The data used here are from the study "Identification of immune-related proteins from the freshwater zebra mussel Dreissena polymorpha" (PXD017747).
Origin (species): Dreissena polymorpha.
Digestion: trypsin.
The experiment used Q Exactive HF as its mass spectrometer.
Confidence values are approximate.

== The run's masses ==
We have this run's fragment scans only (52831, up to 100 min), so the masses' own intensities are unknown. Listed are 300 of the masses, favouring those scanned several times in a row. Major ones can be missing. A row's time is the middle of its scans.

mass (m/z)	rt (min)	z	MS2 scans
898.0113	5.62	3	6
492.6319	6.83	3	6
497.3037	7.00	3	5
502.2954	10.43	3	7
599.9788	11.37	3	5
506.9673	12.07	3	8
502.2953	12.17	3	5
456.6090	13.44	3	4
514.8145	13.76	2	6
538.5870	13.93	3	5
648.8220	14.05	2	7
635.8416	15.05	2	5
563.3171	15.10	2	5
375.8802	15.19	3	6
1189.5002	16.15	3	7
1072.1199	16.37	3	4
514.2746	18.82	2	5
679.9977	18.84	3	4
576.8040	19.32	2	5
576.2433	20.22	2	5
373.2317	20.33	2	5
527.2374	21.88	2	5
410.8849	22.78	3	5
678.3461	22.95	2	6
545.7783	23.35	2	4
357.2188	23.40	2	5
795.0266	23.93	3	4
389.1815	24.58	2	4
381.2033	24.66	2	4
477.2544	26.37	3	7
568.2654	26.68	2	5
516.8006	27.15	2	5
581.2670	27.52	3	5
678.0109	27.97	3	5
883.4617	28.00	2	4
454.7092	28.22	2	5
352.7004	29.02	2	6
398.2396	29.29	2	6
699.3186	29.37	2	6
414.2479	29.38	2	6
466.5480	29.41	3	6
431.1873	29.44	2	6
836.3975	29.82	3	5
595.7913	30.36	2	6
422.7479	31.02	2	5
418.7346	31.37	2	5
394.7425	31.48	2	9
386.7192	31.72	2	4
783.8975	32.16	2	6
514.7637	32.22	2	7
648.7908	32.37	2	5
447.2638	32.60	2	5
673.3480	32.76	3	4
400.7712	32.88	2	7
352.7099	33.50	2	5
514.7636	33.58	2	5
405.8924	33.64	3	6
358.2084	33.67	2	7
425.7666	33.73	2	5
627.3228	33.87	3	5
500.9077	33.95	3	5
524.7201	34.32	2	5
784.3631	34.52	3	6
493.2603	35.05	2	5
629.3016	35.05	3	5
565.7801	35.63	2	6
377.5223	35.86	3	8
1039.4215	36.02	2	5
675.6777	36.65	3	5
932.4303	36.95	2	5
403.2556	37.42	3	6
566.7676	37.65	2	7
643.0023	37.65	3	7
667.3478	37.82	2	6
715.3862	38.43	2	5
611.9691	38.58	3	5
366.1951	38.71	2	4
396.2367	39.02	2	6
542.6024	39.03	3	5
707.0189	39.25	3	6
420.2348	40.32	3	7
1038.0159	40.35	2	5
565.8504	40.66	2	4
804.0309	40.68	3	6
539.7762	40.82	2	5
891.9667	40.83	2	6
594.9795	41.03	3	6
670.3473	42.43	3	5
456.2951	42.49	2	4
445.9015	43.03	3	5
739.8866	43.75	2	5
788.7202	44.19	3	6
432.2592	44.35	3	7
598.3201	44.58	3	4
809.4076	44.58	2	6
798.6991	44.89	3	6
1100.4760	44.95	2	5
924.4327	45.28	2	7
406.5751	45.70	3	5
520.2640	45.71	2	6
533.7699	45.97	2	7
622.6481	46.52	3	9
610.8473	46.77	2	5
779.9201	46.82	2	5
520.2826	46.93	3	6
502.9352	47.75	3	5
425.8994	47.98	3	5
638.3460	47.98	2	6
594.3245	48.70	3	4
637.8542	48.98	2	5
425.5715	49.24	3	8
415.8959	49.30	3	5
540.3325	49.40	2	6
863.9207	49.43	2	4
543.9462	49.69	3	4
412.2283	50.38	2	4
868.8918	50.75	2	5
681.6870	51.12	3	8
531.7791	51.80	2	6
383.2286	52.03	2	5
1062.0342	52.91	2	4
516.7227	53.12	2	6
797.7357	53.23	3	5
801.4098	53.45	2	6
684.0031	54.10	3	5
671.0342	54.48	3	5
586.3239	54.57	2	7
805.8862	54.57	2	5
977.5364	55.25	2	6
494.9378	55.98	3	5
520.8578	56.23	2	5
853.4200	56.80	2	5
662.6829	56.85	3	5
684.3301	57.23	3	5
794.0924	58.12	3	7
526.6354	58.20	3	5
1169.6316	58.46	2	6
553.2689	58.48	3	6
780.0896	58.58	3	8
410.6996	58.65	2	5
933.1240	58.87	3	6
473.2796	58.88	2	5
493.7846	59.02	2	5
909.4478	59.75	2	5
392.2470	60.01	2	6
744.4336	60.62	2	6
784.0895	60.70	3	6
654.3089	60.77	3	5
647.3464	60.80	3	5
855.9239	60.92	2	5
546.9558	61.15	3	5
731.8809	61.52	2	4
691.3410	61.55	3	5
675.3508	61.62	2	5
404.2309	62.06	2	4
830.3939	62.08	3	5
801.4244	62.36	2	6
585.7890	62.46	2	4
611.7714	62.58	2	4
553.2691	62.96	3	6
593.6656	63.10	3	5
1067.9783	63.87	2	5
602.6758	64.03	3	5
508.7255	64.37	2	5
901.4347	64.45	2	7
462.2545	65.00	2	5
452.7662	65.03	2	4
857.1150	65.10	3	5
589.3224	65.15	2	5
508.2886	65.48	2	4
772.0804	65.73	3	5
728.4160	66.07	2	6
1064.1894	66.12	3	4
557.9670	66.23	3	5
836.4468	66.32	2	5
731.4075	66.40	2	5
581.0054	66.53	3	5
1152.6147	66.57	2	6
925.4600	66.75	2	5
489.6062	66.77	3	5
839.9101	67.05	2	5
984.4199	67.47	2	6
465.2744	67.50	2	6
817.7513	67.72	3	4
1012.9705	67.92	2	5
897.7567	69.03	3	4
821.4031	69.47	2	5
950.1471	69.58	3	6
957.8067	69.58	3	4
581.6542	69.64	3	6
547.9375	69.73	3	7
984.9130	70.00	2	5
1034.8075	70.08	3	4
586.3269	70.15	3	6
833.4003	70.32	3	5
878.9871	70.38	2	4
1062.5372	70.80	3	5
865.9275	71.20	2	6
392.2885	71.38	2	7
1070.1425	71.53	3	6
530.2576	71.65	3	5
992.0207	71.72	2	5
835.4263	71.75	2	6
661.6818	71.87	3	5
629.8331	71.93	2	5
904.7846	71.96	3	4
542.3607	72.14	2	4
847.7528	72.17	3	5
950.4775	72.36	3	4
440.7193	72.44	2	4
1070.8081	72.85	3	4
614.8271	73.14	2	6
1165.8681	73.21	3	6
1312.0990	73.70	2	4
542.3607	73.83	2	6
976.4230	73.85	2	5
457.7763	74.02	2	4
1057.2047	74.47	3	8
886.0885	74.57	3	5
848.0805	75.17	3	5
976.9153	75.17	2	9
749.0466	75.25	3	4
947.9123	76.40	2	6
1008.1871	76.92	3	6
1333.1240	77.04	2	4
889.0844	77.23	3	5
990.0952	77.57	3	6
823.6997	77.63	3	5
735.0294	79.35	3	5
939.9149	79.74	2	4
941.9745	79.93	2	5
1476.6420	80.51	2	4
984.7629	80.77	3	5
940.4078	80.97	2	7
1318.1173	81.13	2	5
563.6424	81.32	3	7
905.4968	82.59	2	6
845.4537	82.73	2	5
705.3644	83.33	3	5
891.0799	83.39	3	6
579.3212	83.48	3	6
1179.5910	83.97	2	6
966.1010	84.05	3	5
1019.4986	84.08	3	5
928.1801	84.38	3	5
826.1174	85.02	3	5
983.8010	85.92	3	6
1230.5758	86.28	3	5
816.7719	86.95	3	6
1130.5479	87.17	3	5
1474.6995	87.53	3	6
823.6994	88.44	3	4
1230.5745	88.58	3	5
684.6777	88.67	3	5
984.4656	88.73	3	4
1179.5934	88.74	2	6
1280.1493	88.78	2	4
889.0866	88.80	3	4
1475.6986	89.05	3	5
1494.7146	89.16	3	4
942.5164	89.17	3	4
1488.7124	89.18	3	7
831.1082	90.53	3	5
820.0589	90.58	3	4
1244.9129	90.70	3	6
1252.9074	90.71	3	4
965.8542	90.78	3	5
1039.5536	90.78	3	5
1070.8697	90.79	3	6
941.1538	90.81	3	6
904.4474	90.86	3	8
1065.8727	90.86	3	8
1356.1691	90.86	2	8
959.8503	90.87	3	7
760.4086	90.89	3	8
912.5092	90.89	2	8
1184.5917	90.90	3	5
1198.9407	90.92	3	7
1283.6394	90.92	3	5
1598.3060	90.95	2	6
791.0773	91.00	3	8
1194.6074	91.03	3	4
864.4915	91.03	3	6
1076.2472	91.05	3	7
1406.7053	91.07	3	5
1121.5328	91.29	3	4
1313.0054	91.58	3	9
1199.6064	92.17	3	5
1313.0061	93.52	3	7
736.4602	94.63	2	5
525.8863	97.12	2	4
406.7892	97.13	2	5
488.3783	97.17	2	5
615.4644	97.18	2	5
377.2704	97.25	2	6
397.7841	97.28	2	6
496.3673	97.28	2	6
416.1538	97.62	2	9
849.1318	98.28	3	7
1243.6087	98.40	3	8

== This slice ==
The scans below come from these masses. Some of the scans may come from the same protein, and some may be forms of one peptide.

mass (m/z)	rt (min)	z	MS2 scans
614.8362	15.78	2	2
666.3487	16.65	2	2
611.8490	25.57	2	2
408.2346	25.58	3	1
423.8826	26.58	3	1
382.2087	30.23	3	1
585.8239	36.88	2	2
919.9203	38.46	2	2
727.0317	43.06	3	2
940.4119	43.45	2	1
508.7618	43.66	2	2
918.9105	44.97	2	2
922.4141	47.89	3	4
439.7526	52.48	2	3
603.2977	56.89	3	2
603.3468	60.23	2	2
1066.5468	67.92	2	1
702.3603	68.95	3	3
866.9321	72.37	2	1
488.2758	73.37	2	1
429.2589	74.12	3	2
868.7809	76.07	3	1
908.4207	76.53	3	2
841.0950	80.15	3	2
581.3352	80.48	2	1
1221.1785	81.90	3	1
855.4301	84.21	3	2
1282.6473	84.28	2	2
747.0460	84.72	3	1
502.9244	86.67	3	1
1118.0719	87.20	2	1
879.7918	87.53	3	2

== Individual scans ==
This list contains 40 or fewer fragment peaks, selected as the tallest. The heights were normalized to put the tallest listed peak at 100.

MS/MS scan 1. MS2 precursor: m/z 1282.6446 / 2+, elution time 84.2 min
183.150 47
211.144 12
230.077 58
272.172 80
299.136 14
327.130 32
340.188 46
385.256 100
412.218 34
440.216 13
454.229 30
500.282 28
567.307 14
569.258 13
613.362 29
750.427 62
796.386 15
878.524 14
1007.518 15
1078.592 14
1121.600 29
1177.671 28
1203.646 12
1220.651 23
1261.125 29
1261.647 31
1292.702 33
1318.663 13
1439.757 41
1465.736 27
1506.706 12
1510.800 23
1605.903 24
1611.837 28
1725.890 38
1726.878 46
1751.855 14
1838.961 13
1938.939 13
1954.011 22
Annotated peaks: no assignments
First choice: unassigned

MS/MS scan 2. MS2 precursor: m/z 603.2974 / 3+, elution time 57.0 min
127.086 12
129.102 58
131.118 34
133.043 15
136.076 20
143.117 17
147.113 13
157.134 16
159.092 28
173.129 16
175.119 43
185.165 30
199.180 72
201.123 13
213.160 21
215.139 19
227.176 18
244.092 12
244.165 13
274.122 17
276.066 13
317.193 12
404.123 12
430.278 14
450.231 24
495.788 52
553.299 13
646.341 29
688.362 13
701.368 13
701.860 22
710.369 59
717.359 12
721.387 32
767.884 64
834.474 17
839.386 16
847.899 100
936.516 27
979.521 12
Annotated peaks: 133.043 is imm C(cam), 159.092 is imm W, 175.119 is y1, 215.139 is internal-TL, 244.092 is internal-DQ, 274.122 is b2, 276.066 is internal-C(+57.02)D, 404.123 is internal-C(+57.02)DQ, 450.231 is y4, 495.788 is y9²⁺, 553.299 is y10²⁺, 646.341 is y11²⁺, 701.368 is y12-H2O²⁺, 701.860 is y12-NH3²⁺, 710.369 is y12²⁺, 721.387 is y7, 767.884 is y13²⁺, 834.474 is y8, 839.386 is y14-NH3²⁺, 847.899 is y14²⁺
First choice: IC(+57.02)DQWDRLGTLTSSR
Probability: 0.99
Protein: F-actin cross-linking protein (DPMN_090261, A0A9D4KXE1)

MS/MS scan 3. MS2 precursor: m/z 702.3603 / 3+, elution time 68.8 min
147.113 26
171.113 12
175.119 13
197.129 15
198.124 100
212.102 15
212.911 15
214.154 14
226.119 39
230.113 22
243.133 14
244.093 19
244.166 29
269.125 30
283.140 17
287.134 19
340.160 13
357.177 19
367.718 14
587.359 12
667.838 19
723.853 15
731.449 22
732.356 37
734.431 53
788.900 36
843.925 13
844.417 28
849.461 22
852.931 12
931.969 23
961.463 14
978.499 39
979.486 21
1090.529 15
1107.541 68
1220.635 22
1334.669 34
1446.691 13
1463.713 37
Annotated peaks: 147.113 is y1, 171.113 is internal-GL, 212.102 is internal-TQ-H2O, 226.119 is b2-NH3, 230.113 is internal-TQ, 243.133 is internal-IE, 244.093 is internal-EN, 269.125 is internal-GTQ-H2O, 283.140 is b3-NH3, 287.134 is internal-GTQ, 357.177 is internal-IEN, 367.718 is y6²⁺, 587.359 is y5, 667.838 is y11²⁺, 732.356 is y12²⁺, 734.431 is y6, 788.900 is y13²⁺, 843.925 is y14-H2O²⁺, 844.417 is y14-NH3²⁺, 849.461 is y7, 852.931 is y14²⁺, 931.969 is y16²⁺, 978.499 is y8, 1107.541 is y9, 1220.635 is y10, 1334.669 is y11, 1446.691 is y12-NH3, 1463.713 is y12
First choice: K(+43.01)AGTQIENIEEDFRNGLK
Probability: 0.85
Other possibilities: (+43.01)-KAGTQIENIEEDFRNGLK (confidence 0.05)
Same sequence; the site is what is uncertain.
Protein: F-actin cross-linking protein (DPMN_090261, A0A9D4KXE1)

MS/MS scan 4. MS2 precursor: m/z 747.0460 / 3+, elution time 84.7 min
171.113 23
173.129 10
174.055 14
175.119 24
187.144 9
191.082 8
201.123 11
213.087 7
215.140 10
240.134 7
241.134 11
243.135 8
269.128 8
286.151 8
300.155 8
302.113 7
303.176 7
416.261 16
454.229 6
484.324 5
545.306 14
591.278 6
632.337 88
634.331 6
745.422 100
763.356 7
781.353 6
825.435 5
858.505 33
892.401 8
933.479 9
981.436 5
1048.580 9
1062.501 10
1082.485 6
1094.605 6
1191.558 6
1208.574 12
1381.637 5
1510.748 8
Annotated peaks: 171.113 is b2, 173.129 is internal-LS-CO, 175.119 is y1, 201.123 is internal-LS, 215.140 is internal-LE-CO, 243.135 is internal-LE, 286.151 is y2-NH3, 300.155 is b3, 303.176 is y2, 416.261 is y3, 454.229 is b5-H2O, 545.306 is y4, 632.337 is y5, 745.422 is y6, 858.505 is y7, 933.479 is b9, 1048.580 is y8, 1062.501 is b10, 1191.558 is b11, 1381.637 is b12, 1510.748 is y12
First choice: GLETAEKGFEEW(+3.99)LLSELQR
Probability: 0.90
Protein: F-actin cross-linking protein (DPMN_090261, A0A9D4KXE1)

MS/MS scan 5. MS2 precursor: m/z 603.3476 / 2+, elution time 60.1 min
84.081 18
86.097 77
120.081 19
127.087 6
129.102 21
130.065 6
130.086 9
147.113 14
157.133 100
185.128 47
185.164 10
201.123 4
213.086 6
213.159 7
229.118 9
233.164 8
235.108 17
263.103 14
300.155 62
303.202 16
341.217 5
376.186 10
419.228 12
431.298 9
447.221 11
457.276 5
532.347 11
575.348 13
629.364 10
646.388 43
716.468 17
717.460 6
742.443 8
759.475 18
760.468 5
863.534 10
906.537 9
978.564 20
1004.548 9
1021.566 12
Annotated peaks: 84.081 is imm K-NH3, 86.097 is imm L/I, 120.081 is imm F, 129.102 is y1-H2O, 130.086 is y1-NH3, 147.113 is y1, 157.133 is a2, 185.128 is b2, 201.123 is internal-LD-CO, 229.118 is internal-LD, 235.108 is internal-DF-CO, 263.103 is internal-DF, 300.155 is b3, 303.202 is y3, 376.186 is internal-LDF, 419.228 is a4, 447.221 is b4, 457.276 is y4-NH3, 575.348 is y5, 629.364 is y6-NH3, 646.388 is y6, 742.443 is y7-NH3, 759.475 is y7, 906.537 is y8, 1004.548 is y9-NH3, 1021.566 is y9
First choice: ALDFIATK(+43.01)GVK
Probability: 0.80
Protein: F-actin cross-linking protein (DPMN_090261, A0A9D4KXE1), if the peptide is right

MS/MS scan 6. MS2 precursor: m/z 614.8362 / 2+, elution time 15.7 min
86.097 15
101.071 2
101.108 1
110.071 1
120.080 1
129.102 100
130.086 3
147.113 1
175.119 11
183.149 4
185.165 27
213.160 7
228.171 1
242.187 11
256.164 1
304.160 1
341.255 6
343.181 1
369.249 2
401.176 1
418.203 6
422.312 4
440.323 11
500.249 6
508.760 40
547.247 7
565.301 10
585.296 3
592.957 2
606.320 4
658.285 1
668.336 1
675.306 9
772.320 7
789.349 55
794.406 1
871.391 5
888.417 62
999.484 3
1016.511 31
Annotated peaks: 86.097 is imm L/I, 101.071 is imm Q, 101.108 is imm K, 175.119 is y1, 185.165 is a2, 213.160 is b2, 228.171 is internal-KV, 242.187 is internal-LK, 304.160 is y2, 341.255 is b3, 401.176 is y3-NH3, 418.203 is y3, 422.312 is b4-H2O, 440.323 is b4, 500.249 is y8-NH3²⁺, 508.760 is y8²⁺, 547.247 is y4, 565.301 is y9²⁺, 606.320 is p-NH3²⁺, 658.285 is y5-NH3, 675.306 is y5, 772.320 is y6-NH3, 789.349 is y6, 871.391 is y7-NH3, 888.417 is y7, 999.484 is y8-NH3, 1016.511 is y8
First choice: VLKVNQENER
Probability: 0.99
Protein: F-actin cross-linking protein (DPMN_090261, A0A9D4KXE1)

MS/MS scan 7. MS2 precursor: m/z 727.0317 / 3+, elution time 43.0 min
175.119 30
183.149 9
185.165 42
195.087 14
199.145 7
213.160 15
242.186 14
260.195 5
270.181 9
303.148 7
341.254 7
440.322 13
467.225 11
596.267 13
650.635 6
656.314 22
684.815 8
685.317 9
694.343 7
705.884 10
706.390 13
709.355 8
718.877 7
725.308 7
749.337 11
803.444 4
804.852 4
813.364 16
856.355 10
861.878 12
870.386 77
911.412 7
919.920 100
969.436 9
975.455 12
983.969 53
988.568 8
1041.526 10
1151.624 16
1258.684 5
Compared with scan 6, the neutral mass is about 950.42 Da heavier. Recurring here: that scan's b2, b3, b4 and y1. Moved by the same mass, divided by the ion's charge: that scan's y8²⁺ to 983.969 (y15²⁺ here).
Annotated peaks: 175.119 is y1, 185.165 is a2, 213.160 is b2, 242.186 is internal-LK, 341.254 is b3, 440.322 is b4, 467.225 is y3, 596.267 is y4, 656.314 is y15³⁺, 684.815 is y10²⁺, 685.317 is y10²⁺ M+1, 725.308 is y5, 749.337 is y11²⁺, 804.852 is y12-NH3²⁺, 813.364 is y12²⁺, 856.355 is y6, 861.878 is y13-NH3²⁺, 870.386 is y13²⁺, 911.412 is y14-NH3²⁺, 919.920 is y14²⁺, 969.436 is y7, 975.455 is y15-NH3²⁺, 983.969 is y15²⁺
First choice: VLKVNQENERLMEEYER
Probability: 0.99
Protein: F-actin cross-linking protein (DPMN_090261, A0A9D4KXE1)

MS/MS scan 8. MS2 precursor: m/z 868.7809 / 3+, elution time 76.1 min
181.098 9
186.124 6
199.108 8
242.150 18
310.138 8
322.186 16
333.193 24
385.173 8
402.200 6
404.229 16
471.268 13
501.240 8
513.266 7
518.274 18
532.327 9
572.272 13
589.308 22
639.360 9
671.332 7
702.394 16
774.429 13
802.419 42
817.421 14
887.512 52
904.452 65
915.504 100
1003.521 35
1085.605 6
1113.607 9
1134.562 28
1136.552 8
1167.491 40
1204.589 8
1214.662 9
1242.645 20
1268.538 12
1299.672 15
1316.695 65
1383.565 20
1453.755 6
Annotated peaks: no assignments
First choice: unknown

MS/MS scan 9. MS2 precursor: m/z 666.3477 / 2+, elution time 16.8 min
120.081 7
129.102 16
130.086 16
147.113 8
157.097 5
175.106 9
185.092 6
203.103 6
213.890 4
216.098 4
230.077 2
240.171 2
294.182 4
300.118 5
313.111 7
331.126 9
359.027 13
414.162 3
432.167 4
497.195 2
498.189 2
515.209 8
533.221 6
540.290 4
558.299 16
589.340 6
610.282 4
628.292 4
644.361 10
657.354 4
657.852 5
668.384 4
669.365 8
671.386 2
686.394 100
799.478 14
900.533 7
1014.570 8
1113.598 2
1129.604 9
Annotated peaks: 129.102 is y1-H2O, 130.086 is y1-NH3, 147.113 is y1, 175.106 is a2, 185.092 is b2-H2O, 203.103 is b2, 216.098 is internal-NT, 230.077 is internal-DN, 300.118 is b3-H2O, 331.126 is internal-TDN, 414.162 is b4-H2O, 515.209 is b5-H2O, 533.221 is b5, 540.290 is internal-PGTQR, 589.340 is y5, 628.292 is b6-H2O, 668.384 is y6-H2O, 669.365 is y6-NH3, 686.394 is y6, 799.478 is y7, 900.533 is y8, 1014.570 is y9, 1129.604 is y10
First choice: TTDNTLPGTQRK
Probability: 0.99
Protein: F-actin cross-linking protein (DPMN_090261, A0A9D4KXE1)

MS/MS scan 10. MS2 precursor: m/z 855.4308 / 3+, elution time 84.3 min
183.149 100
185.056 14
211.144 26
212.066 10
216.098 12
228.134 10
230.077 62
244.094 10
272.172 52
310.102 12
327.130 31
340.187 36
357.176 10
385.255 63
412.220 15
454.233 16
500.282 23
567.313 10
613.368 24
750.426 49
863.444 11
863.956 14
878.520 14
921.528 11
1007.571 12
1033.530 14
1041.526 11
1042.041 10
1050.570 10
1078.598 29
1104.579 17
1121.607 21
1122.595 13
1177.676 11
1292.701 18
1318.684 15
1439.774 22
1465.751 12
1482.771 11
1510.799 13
Annotated peaks: no assignments
First choice: unknown

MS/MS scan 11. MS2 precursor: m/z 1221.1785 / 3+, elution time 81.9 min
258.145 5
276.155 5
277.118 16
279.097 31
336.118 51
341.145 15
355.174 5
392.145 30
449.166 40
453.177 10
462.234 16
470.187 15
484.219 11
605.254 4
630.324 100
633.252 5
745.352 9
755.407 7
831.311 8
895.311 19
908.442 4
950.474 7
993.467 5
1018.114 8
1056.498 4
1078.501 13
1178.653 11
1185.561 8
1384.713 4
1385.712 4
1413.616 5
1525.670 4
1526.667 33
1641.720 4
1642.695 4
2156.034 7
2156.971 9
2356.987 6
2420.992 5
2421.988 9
Annotated peaks: 258.145 is y2-H2O, 276.155 is y2, 277.118 is b2, 279.097 is internal-YD, 336.118 is internal-YDG, 341.145 is internal-PQD, 355.174 is internal-PAW, 392.145 is b3, 449.166 is b4, 462.234 is y3, 470.187 is internal-PQDE, 484.219 is internal-PAWE, 630.324 is y5, 633.252 is internal-PQDEY, 745.352 is y6, 1078.501 is y17²⁺, 1384.713 is y11, 1385.712 is y11 M+1
First choice: (+42.01)-AYDGYPQDEYM(+15.99)DPEDEWDREQLLDPAWEK
Probability: 0.90
Protein: F-actin cross-linking protein (DPMN_090261, A0A9D4KXE1)

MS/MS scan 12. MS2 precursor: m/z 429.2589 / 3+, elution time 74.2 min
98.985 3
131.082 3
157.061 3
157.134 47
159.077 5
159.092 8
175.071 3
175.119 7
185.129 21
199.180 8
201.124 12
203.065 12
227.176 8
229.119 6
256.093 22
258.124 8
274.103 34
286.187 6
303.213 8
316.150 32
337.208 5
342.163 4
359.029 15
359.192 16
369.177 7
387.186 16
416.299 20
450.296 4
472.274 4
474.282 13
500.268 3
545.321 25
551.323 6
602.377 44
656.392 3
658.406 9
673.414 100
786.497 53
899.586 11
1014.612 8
Annotated peaks: 131.082 is internal-AS-CO, 157.134 is a2, 159.077 is internal-AS, 159.092 is imm W, 175.071 is internal-SD-CO, 185.129 is b2, 199.180 is internal-LL-CO, 201.124 is internal-DL-CO, 203.065 is internal-SD, 227.176 is internal-LL, 229.119 is internal-DL, 256.093 is internal-ASD-H2O, 258.124 is internal-AW, 274.103 is internal-ASD, 286.187 is y2-NH3, 303.213 is y2, 316.150 is internal-SDL, 337.208 is y5²⁺, 359.192 is a4, 369.177 is b4-H2O, 387.186 is b4, 416.299 is y3, 450.296 is y7²⁺, 472.274 is a5, 500.268 is b5, 551.323 is y9²⁺, 602.377 is y4, 656.392 is y5-NH3, 673.414 is y5, 786.497 is y6, 899.586 is y7, 1014.612 is y8
First choice: LASDLLAWIRK
Probability: 0.99
Protein: F-actin cross-linking protein (DPMN_090261, A0A9D4KXE1)

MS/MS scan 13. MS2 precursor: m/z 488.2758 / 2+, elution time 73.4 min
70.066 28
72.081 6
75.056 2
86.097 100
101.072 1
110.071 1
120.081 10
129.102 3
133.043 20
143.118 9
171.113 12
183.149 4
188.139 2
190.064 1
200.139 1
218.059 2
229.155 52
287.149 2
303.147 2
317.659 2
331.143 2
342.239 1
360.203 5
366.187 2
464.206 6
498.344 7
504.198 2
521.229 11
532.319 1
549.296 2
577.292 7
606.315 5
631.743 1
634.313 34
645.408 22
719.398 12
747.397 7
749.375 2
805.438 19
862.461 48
Annotated peaks: no assignments
First choice: none found

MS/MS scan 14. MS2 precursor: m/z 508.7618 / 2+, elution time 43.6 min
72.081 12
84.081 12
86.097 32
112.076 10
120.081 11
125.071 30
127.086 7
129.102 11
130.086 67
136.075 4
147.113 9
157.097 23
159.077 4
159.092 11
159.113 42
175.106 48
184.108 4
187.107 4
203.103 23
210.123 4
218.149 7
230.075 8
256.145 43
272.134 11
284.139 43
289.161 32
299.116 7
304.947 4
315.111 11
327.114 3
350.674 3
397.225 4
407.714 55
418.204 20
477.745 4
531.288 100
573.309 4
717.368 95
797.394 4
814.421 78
Annotated peaks: 86.097 is imm L/I, 159.092 is imm W, 175.106 is a2, 203.103 is b2, 256.145 is internal-PW-CO, 272.134 is y2-NH3, 284.139 is internal-PW, 289.161 is y2, 350.674 is y5-NH3²⁺, 397.225 is internal-PWL, 407.714 is y6²⁺, 418.204 is y3, 531.288 is y4, 717.368 is y5, 797.394 is y6-NH3, 814.421 is y6
First choice: TTPWLENR
Probability: 0.99
Protein: F-actin cross-linking protein (DPMN_090261, A0A9D4KXE1)

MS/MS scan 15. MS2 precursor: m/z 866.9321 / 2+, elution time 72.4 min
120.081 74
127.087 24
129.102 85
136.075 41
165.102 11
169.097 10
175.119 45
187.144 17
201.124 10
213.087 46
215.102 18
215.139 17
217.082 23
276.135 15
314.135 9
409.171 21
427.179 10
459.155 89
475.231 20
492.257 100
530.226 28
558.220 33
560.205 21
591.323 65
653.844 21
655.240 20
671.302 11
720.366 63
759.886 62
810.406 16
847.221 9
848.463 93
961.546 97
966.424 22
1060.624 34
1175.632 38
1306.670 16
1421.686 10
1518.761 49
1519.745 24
Annotated peaks: 136.075 is imm Y, 175.119 is y1, 213.087 is internal-PD, 215.102 is b2, 314.135 is internal-TPD, 409.171 is b4-H2O, 427.179 is b4, 459.155 is internal-PDMD, 475.231 is y4-NH3, 492.257 is y4, 530.226 is a5, 558.220 is b5, 591.323 is y5, 653.844 is y11²⁺, 655.240 is b6-H2O, 671.302 is internal-PDMDVI, 720.366 is y6, 759.886 is y13²⁺, 810.406 is y14²⁺, 848.463 is y7, 961.546 is y8, 1060.624 is y9, 1175.632 is y10, 1306.670 is y11, 1518.761 is y13
First choice: (+42.01)-ATPDMDVIKEVPGYR
Probability: 0.99
Protein: C2H2-type domain-containing protein (DPMN_021619, A0A9D4NN36)

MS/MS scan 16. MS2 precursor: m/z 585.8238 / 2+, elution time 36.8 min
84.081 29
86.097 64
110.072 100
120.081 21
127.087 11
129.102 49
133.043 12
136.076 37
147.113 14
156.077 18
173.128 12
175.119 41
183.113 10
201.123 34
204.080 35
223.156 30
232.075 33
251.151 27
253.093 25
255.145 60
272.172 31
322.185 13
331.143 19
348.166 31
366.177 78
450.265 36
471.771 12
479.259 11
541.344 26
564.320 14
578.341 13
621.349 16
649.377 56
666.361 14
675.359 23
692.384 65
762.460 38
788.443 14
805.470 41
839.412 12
Annotated peaks: 86.097 is imm L/I, 110.072 is imm H, 120.081 is imm F, 175.119 is y1, 201.123 is a2, 223.156 is internal-HL-CO, 251.151 is internal-HL, 253.093 is internal-DH, 322.185 is y2, 348.166 is b3-H2O, 366.177 is b3, 471.771 is y7²⁺, 479.259 is b4, 621.349 is y4, 675.359 is y5-NH3, 692.384 is y5, 788.443 is y6-NH3, 805.470 is y6
First choice: LDHLAQK(+43.01)FR
Probability: 0.85
Protein: F-actin cross-linking protein (DPMN_090261, A0A9D4KXE1)

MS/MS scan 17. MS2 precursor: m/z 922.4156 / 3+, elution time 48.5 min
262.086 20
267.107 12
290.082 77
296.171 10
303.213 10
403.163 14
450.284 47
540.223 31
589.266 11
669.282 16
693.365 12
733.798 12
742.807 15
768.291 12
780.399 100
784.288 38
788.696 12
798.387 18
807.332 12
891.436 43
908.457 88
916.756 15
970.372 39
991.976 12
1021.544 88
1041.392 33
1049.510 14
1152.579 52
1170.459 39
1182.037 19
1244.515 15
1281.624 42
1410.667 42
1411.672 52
Annotated peaks: 262.086 is a2, 267.107 is internal-HE, 290.082 is b2, 303.213 is y2, 403.163 is b3, 450.284 is y3, 540.223 is b4, 669.282 is b11-H2O²⁺, 693.365 is y5, 733.798 is b12-H2O²⁺, 742.807 is b12²⁺, 780.399 is y6, 784.288 is b6, 798.387 is y13²⁺, 807.332 is b13²⁺, 891.436 is y7-NH3, 908.457 is y7, 970.372 is b7, 1021.544 is y8, 1152.579 is y9, 1170.459 is b9, 1182.037 is y19²⁺, 1281.624 is y10, 1410.667 is y11, 1411.672 is y11 M+1
First choice: C(+57.02)EIHEDWAEGKEEMLQSQDFKR
Probability: 0.99
Protein: F-actin cross-linking protein (DPMN_090261, A0A9D4KXE1)

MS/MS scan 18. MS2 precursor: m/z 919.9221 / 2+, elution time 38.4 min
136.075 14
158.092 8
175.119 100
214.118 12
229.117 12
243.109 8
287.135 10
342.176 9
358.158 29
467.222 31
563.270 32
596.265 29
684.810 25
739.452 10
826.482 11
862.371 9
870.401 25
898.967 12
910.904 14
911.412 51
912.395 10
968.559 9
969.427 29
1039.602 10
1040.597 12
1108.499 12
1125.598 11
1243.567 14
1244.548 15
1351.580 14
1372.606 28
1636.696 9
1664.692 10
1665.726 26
Relative to scan 7, the neutral mass is about 340.24 Da lighter. Shared peaks include scan 7's y1, y3, y4, y7 and y10²⁺.
Annotated peaks: 136.075 is imm Y, 158.092 is y1-NH3, 175.119 is y1, 214.118 is b2, 243.109 is internal-NQ, 287.135 is y2-NH3, 342.176 is b3, 467.222 is y3, 563.270 is y8²⁺, 596.265 is y4, 684.810 is y10²⁺, 870.401 is b7, 910.904 is p-H2O²⁺, 911.412 is p-NH3²⁺, 969.427 is y7, 1108.499 is y8-NH3, 1243.567 is b10, 1351.580 is y10-NH3, 1372.606 is b11
First choice: VNQENERLMEEYER
Probability: 0.99
Protein: F-actin cross-linking protein (DPMN_090261, A0A9D4KXE1)

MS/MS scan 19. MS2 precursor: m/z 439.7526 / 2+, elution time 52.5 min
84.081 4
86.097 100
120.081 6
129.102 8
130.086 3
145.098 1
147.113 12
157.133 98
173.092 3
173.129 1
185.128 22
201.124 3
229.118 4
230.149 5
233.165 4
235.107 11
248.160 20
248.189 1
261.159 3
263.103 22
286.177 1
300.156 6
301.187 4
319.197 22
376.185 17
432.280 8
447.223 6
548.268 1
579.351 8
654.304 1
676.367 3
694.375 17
Annotated peaks: 84.081 is imm K-NH3, 86.097 is imm L/I, 120.081 is imm F, 129.102 is y1-H2O, 130.086 is y1-NH3, 145.098 is internal-AT-CO, 147.113 is y1, 157.133 is a2, 173.092 is internal-AT, 185.128 is b2, 201.124 is internal-LD-CO, 229.118 is internal-LD, 230.149 is y2-H2O, 233.165 is internal-FI-CO, 235.107 is internal-DF-CO, 248.160 is y2, 261.159 is internal-FI, 263.103 is internal-DF, 286.177 is internal-IAT, 300.156 is b3, 301.187 is y3-H2O, 319.197 is y3, 376.185 is internal-LDF, 432.280 is y4, 447.223 is b4, 579.351 is y5, 676.367 is y6-H2O, 694.375 is y6
First choice: ALDFIATK
Probability: 0.99
Protein: F-actin cross-linking protein (DPMN_090261, A0A9D4KXE1)

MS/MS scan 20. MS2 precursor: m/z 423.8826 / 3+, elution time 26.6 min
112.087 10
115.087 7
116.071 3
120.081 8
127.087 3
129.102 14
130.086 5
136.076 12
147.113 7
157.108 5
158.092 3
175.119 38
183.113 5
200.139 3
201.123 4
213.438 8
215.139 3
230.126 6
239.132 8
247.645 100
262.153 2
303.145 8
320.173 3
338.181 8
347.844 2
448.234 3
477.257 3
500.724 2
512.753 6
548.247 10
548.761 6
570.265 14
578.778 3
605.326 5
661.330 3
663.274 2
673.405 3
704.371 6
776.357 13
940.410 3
Annotated peaks: 112.087 is imm R-NH3, 120.081 is imm F, 136.076 is imm Y, 157.108 is y1-H2O, 158.092 is y1-NH3, 175.119 is y1, 201.123 is a2, 239.132 is y3-NH3²⁺, 247.645 is y3²⁺, 320.173 is internal-YR, 347.844 is y7³⁺, 448.234 is y6-NH3²⁺, 477.257 is y3-NH3, 512.753 is y7-NH3²⁺, 548.247 is internal-DEFR, 570.265 is y8-NH3²⁺, 578.778 is y8²⁺, 661.330 is b5, 776.357 is b6
First choice: LDEFRDYRR
Probability: 0.90
Protein: F-actin cross-linking protein (DPMN_090261, A0A9D4KXE1)

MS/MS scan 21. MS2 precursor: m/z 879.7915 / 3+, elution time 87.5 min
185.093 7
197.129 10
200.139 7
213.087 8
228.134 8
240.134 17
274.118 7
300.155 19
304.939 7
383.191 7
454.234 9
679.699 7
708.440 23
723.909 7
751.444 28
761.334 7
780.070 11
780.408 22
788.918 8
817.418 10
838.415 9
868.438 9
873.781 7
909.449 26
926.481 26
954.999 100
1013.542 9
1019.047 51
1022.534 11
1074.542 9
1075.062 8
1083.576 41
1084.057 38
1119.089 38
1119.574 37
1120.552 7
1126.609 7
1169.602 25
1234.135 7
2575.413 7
Annotated peaks: 300.155 is b3, 383.191 is b4-H2O, 454.234 is b5-H2O, 723.909 is y11²⁺, 873.781 is p-H2O³⁺, 926.481 is y14²⁺, 954.999 is y15²⁺, 1013.542 is y8-NH3, 1019.047 is y16²⁺, 1075.062 is y17-NH3²⁺, 1083.576 is y17²⁺, 1119.089 is y18²⁺, 1126.609 is y9-NH3, 1169.602 is y19²⁺, 1234.135 is y20²⁺
First choice: GLETAEKGFEEW(+3.99)LLSELQRLER
Probability: 0.40
Protein: F-actin cross-linking protein (DPMN_090261, A0A9D4KXE1), if the peptide is right

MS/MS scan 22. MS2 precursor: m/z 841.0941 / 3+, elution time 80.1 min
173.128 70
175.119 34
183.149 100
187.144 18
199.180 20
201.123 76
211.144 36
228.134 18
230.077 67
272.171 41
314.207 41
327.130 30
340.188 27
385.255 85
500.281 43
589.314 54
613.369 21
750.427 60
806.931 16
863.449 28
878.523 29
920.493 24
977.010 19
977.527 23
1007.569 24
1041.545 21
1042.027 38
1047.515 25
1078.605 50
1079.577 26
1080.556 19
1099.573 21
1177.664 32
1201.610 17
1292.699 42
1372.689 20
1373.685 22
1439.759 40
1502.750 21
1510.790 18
Annotated peaks: 175.119 is y1, 183.149 is internal-PI-CO, 211.144 is internal-PI, 228.134 is internal-NL, 230.077 is b2, 272.171 is y2, 327.130 is b3, 340.188 is internal-PIE, 385.255 is y3, 500.281 is y4, 613.369 is y5, 750.427 is y6, 863.449 is y15²⁺, 878.523 is y7, 977.010 is y17²⁺, 1007.569 is y8, 1041.545 is y18²⁺, 1078.605 is y9, 1177.664 is y10, 1292.699 is y11, 1439.759 is y12, 1510.790 is y13
First choice: DNPIENLNTAFDVAEKHLDIPR
Probability: 0.99
Protein: F-actin cross-linking protein (DPMN_090261, A0A9D4KXE1)

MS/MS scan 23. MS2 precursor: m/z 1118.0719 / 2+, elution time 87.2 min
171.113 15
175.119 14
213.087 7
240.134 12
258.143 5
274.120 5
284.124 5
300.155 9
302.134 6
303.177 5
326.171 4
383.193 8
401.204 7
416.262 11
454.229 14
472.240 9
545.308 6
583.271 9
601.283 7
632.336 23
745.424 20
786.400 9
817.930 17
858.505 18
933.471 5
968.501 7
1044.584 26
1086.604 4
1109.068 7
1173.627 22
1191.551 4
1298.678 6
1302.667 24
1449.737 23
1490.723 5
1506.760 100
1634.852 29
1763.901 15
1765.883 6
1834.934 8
Against scan 4, this peptide measures about 3.99 Da lighter. Shared peaks include scan 4's b11, y1, y2, y3, y4, y5, y6 and y7. Shifted by that mass: that scan's y8 to 1044.584, y12 to 1506.760.
Annotated peaks: 171.113 is b2, 175.119 is y1, 240.134 is internal-EK-H2O, 258.143 is internal-EK, 284.124 is internal-ETA-H2O, 300.155 is b3, 302.134 is internal-ETA, 303.177 is y2, 383.193 is b4-H2O, 401.204 is b4, 416.262 is y3, 454.229 is b5-H2O, 472.240 is b5, 545.308 is y4, 583.271 is b6-H2O, 601.283 is b6, 632.336 is y5, 745.424 is y6, 786.400 is b8, 817.930 is y13²⁺, 858.505 is y7, 933.471 is b9, 968.501 is y16²⁺, 1044.584 is y8, 1109.068 is p-H2O²⁺, 1173.627 is y9, 1191.551 is b11, 1302.667 is y10, 1449.737 is y11, 1490.723 is b13, 1506.760 is y12, 1634.852 is y13, 1763.901 is y14, 1834.934 is y15
First choice: GLETAEKGFEEWLLSELQR
Probability: 0.99
Protein: F-actin cross-linking protein (DPMN_090261, A0A9D4KXE1)

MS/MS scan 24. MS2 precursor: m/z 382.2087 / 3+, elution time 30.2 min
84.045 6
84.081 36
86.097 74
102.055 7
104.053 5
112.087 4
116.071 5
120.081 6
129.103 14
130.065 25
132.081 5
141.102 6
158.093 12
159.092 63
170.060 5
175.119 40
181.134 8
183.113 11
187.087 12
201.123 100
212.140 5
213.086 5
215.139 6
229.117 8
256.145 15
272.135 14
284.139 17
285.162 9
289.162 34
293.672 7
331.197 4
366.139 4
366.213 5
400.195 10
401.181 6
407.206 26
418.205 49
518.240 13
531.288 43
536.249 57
Compared with scan 14, this peptide measures about 128.10 Da heavier. The peaks in common include that scan's y2, y3 and y4. Shifted by that mass: scan 14's b2 to 331.197 (b3 here).
Annotated peaks: 84.045 is imm E-H2O, 84.081 is imm K-NH3, 86.097 is imm L/I, 102.055 is imm E, 112.087 is imm R-NH3, 158.093 is y1-NH3, 159.092 is imm W, 175.119 is y1, 212.140 is b2-H2O, 256.145 is internal-PW-CO, 272.135 is y2-NH3, 284.139 is internal-PW, 289.162 is y2, 331.197 is b3, 400.195 is y3-H2O, 401.181 is y3-NH3, 418.205 is y3, 531.288 is y4
First choice: KTTPWLENR
Probability: 0.99
Protein: F-actin cross-linking protein (DPMN_090261, A0A9D4KXE1)

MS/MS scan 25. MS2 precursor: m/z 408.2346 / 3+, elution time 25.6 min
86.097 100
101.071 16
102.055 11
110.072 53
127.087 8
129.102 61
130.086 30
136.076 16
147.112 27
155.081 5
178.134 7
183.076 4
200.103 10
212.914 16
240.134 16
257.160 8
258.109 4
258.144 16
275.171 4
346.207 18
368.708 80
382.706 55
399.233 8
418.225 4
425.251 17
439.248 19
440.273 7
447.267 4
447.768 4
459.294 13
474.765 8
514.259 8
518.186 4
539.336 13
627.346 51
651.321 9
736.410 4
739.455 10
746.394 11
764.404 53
Annotated peaks: 86.097 is imm L/I, 101.071 is imm Q, 102.055 is imm E, 110.072 is imm H, 129.102 is y1-H2O, 130.086 is y1-NH3, 147.112 is y1, 200.103 is internal-AQ, 257.160 is y2-H2O, 258.144 is y2-NH3, 275.171 is y2, 346.207 is y3, 382.706 is b6²⁺, 399.233 is b3, 439.248 is b7²⁺, 459.294 is y4, 474.765 is b8²⁺, 514.259 is internal-ERLD, 627.346 is b5, 736.410 is a6, 746.394 is b6-H2O, 764.404 is b6
First choice: LERLDHLAQK
Probability: 0.99
Protein: F-actin cross-linking protein (DPMN_090261, A0A9D4KXE1)

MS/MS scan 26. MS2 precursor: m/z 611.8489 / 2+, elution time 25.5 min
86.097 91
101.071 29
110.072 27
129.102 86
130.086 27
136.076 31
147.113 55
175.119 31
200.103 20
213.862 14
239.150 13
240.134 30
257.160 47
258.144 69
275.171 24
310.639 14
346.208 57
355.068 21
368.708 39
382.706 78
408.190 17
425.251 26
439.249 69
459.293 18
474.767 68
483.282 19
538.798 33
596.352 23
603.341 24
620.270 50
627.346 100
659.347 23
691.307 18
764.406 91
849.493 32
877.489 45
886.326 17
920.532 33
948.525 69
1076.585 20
Same neutral mass as scan 25, in a different charge state and at about the same time. The peaks in common include that scan's b6, b6²⁺, b7²⁺, b8²⁺, y1, y2, y3 and y4.
Annotated peaks: 86.097 is imm L/I, 101.071 is imm Q, 110.072 is imm H, 129.102 is y1-H2O, 130.086 is y1-NH3, 147.113 is y1, 200.103 is internal-AQ, 257.160 is y2-H2O, 258.144 is y2-NH3, 275.171 is y2, 346.208 is y3, 382.706 is b6²⁺, 439.249 is b7²⁺, 459.293 is y4, 474.767 is b8²⁺, 538.798 is b9²⁺, 596.352 is y5, 603.341 is p-NH3²⁺, 627.346 is b5, 764.406 is b6, 849.493 is a7, 877.489 is b7, 920.532 is a8, 948.525 is b8, 1076.585 is b9
First choice: LERLDHLAQK
Probability: 0.99
Protein: F-actin cross-linking protein (DPMN_090261, A0A9D4KXE1)

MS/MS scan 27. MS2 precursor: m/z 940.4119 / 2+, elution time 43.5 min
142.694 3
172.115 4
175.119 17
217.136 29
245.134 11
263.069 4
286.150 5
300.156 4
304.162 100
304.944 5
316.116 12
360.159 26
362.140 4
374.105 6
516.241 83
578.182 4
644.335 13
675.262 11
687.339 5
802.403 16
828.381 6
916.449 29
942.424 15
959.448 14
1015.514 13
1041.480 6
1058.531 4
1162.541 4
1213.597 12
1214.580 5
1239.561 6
Annotated peaks: no assignments
First choice: unassigned

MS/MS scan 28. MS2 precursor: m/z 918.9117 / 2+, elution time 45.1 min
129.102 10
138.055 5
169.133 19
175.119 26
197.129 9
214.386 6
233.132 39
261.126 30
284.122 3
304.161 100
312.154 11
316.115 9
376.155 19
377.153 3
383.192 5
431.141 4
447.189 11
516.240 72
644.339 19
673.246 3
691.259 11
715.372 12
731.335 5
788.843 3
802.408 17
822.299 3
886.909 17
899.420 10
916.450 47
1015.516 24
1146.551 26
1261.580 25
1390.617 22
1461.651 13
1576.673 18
Annotated peaks: 175.119 is y1, 197.129 is b2-CH4SO, 233.132 is a2, 261.126 is b2, 304.161 is y2, 312.154 is b3-CH4SO, 316.115 is internal-DAE, 376.155 is b3, 383.192 is b4-CH4SO, 431.141 is internal-DAED, 447.189 is b4, 516.240 is y4, 644.339 is y5, 673.246 is b6-H2O, 691.259 is b6, 715.372 is y6, 731.335 is y13²⁺, 788.843 is y14²⁺, 802.408 is y7, 822.299 is b7, 886.909 is p-CH4SO²⁺, 899.420 is y8-NH3, 916.450 is y8, 1015.516 is y9, 1146.551 is y10, 1261.580 is y11, 1390.617 is y12, 1461.651 is y13, 1576.673 is y14
First choice: M(+15.99)LDAEDMVNSAKPDER
Probability: 0.99
Protein: F-actin cross-linking protein (DPMN_090261, A0A9D4KXE1)

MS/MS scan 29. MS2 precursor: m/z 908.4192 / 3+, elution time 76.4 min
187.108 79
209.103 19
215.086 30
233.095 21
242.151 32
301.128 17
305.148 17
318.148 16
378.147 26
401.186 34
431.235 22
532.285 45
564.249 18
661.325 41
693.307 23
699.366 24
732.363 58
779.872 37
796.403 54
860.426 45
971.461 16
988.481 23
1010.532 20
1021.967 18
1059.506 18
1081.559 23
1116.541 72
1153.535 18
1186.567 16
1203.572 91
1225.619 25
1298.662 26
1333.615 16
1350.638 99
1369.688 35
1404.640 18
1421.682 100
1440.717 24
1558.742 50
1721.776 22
Annotated peaks: 187.108 is b2, 209.103 is internal-HA, 215.086 is internal-MT-H2O, 233.095 is internal-MT, 301.128 is internal-YH, 318.148 is b3, 401.186 is b4-H2O, 431.235 is y4, 532.285 is y5, 564.249 is b5-H2O, 661.325 is y6, 732.363 is y7, 779.872 is y15²⁺, 860.426 is y8, 971.461 is y9-NH3, 988.481 is y9, 1021.967 is y19²⁺, 1059.506 is y10, 1116.541 is y11, 1203.572 is y12, 1333.615 is y13-NH3, 1350.638 is y13, 1404.640 is y14-NH3, 1421.682 is y14, 1558.742 is y15
First choice: SVMTYVSAYYHAFSGAQQAETAANR
Probability: 0.99
Protein: F-actin cross-linking protein (DPMN_090261, A0A9D4KXE1)

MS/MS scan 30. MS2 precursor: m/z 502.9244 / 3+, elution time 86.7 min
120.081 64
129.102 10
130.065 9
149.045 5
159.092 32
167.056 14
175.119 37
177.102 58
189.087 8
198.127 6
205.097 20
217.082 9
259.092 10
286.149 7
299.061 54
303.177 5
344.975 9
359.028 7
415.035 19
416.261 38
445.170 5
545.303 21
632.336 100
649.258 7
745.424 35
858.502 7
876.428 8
Compared with scan 23, this peptide measures about 728.38 Da lighter. The peaks in common include that scan's y1, y2, y3, y4, y5, y6 and y7. Shifted by that mass: scan 23's b9 to 205.097 (b2 here).
Annotated peaks: 120.081 is imm F, 159.092 is imm W, 175.119 is y1, 177.102 is a2, 189.087 is internal-SE-CO, 205.097 is b2, 217.082 is internal-SE, 259.092 is internal-EE, 286.149 is y2-NH3, 303.177 is y2, 416.261 is y3, 445.170 is b4-H2O, 545.303 is y4, 632.336 is y5, 649.258 is b5, 745.424 is y6, 858.502 is y7
First choice: GFEEWLLSELQR
Probability: 0.99
Protein: F-actin cross-linking protein (DPMN_090261, A0A9D4KXE1)

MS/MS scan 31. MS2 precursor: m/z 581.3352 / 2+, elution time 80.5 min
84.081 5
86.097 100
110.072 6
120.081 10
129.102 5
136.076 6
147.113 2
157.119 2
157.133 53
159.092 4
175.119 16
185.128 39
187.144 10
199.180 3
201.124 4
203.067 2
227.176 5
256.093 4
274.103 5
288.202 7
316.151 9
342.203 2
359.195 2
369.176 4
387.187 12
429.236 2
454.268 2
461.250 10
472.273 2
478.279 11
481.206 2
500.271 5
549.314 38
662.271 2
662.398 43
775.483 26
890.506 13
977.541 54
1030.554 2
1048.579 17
Against scan 12, this peptide measures about 124.10 Da lighter. Recurring here: that scan's b2, b4 and b5. Shifted by that mass: scan 12's y4 to 478.279 (y3 here), y5 to 549.314 (y4 here), y6 to 662.398 (y5 here), y7 to 775.483 (y6 here), y8 to 890.506 (y7 here).
Annotated peaks: 86.097 is imm L/I, 157.133 is a2, 159.092 is imm W, 175.119 is y1, 185.128 is b2, 199.180 is internal-LL-CO, 203.067 is internal-SD, 227.176 is internal-LL, 256.093 is internal-ASD-H2O, 274.103 is internal-ASD, 288.202 is y2, 316.151 is internal-SDL, 342.203 is internal-DLL, 359.195 is a4, 369.176 is b4-H2O, 387.187 is b4, 429.236 is internal-SDLL, 461.250 is y3-NH3, 472.273 is a5, 478.279 is y3, 500.271 is b5, 549.314 is y4, 662.398 is y5, 775.483 is y6, 890.506 is y7, 977.541 is y8, 1048.579 is y9
First choice: LASDLLAW(+3.99)IR
Probability: 0.90
Protein: F-actin cross-linking protein (DPMN_090261, A0A9D4KXE1)

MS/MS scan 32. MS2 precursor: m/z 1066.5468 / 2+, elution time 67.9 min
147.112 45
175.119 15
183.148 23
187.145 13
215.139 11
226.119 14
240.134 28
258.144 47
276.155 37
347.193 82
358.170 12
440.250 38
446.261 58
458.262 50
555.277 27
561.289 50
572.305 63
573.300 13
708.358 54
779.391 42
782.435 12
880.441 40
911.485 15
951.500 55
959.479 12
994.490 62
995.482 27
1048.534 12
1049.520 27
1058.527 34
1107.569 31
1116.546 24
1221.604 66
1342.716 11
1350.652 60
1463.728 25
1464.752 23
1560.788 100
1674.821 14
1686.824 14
Annotated peaks: 147.112 is y1, 187.145 is a2, 215.139 is b2, 258.144 is y2-H2O, 276.155 is y2, 347.193 is y3, 358.170 is internal-KDN, 440.250 is b4-H2O, 446.261 is y4, 458.262 is b4, 555.277 is b5-NH3, 561.289 is y5, 572.305 is b5, 708.358 is y6, 779.391 is y7, 782.435 is b7, 880.441 is y8, 911.485 is b8, 959.479 is y17²⁺, 994.490 is y9, 1107.569 is y10, 1221.604 is y11, 1350.652 is y12, 1463.728 is y13, 1560.788 is y14, 1674.821 is y15, 1686.824 is b15
First choice: LTKDNPIENLNTAFDVAEK
Probability: 0.99
Protein: F-actin cross-linking protein (DPMN_090261, A0A9D4KXE1)

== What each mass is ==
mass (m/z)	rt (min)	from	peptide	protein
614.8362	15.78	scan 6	VLKVNQENER	F-actin cross-linking protein (A0A9D4KXE1)
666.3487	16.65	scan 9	TTDNTLPGTQRK	F-actin cross-linking protein (A0A9D4KXE1)
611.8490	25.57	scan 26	LERLDHLAQK	F-actin cross-linking protein (A0A9D4KXE1)
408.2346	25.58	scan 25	LERLDHLAQK	F-actin cross-linking protein (A0A9D4KXE1)
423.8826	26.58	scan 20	LDEFRDYRR	F-actin cross-linking protein (A0A9D4KXE1)
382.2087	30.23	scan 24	KTTPWLENR	F-actin cross-linking protein (A0A9D4KXE1)
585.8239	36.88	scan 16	LDHLAQK(+43.01)FR	F-actin cross-linking protein (A0A9D4KXE1)
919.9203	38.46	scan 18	VNQENERLMEEYER	F-actin cross-linking protein (A0A9D4KXE1)
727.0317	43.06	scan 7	VLKVNQENERLMEEYER	F-actin cross-linking protein (A0A9D4KXE1)
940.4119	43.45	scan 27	unknown	-
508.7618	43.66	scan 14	TTPWLENR	F-actin cross-linking protein (A0A9D4KXE1)
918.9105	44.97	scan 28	M(+15.99)LDAEDMVNSAKPDER	F-actin cross-linking protein (A0A9D4KXE1)
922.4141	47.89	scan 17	C(+57.02)EIHEDWAEGKEEMLQSQDFKR	F-actin cross-linking protein (A0A9D4KXE1)
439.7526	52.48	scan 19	ALDFIATK	F-actin cross-linking protein (A0A9D4KXE1)
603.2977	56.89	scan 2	IC(+57.02)DQWDRLGTLTSSR	F-actin cross-linking protein (A0A9D4KXE1)
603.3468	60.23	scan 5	ALDFIATK(+43.01)GVK (uncertain)	F-actin cross-linking protein (A0A9D4KXE1), if the peptide is right
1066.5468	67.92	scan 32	LTKDNPIENLNTAFDVAEK	F-actin cross-linking protein (A0A9D4KXE1)
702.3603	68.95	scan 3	K(+43.01)AGTQIENIEEDFRNGLK (site uncertain)	F-actin cross-linking protein (A0A9D4KXE1)
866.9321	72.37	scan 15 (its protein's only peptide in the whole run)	(+42.01)-ATPDMDVIKEVPGYR	C2H2-type domain-containing protein (A0A9D4NN36) (rests on one peptide)
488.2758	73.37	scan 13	unknown	-
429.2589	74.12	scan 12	LASDLLAWIRK	F-actin cross-linking protein (A0A9D4KXE1)
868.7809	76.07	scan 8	unknown	-
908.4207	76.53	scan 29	SVMTYVSAYYHAFSGAQQAETAANR	F-actin cross-linking protein (A0A9D4KXE1)
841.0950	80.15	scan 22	DNPIENLNTAFDVAEKHLDIPR	F-actin cross-linking protein (A0A9D4KXE1)
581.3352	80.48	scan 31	LASDLLAW(+3.99)IR	F-actin cross-linking protein (A0A9D4KXE1)
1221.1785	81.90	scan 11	(+42.01)-AYDGYPQDEYM(+15.99)DPEDEWDREQLLDPAWEK	F-actin cross-linking protein (A0A9D4KXE1)
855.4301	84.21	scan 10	unknown	-
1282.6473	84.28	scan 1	unknown	-
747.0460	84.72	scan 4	GLETAEKGFEEW(+3.99)LLSELQR	F-actin cross-linking protein (A0A9D4KXE1)
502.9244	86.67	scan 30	GFEEWLLSELQR	F-actin cross-linking protein (A0A9D4KXE1)
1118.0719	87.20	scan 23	GLETAEKGFEEWLLSELQR	F-actin cross-linking protein (A0A9D4KXE1)
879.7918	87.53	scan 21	GLETAEKGFEEW(+3.99)LLSELQRLER (only a guess)	F-actin cross-linking protein (A0A9D4KXE1), if the peptide is right

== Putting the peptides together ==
- Scans 2, 3, 4, 6, 7, 9, 11, 12, 14, 16, 17, 18, 19, 20, 22, 23, 24, 25, 26, 28, 29, 30, 31 and 32: 22 peptides of F-actin cross-linking protein (DPMN_090261, A0A9D4KXE1). These scans cover residues 2-30, 46-63, 95-102, 195-260, 264-320, 369-399, 402-423 and 478-492 of its 927 residues. Scans 5 and 21 may belong here too.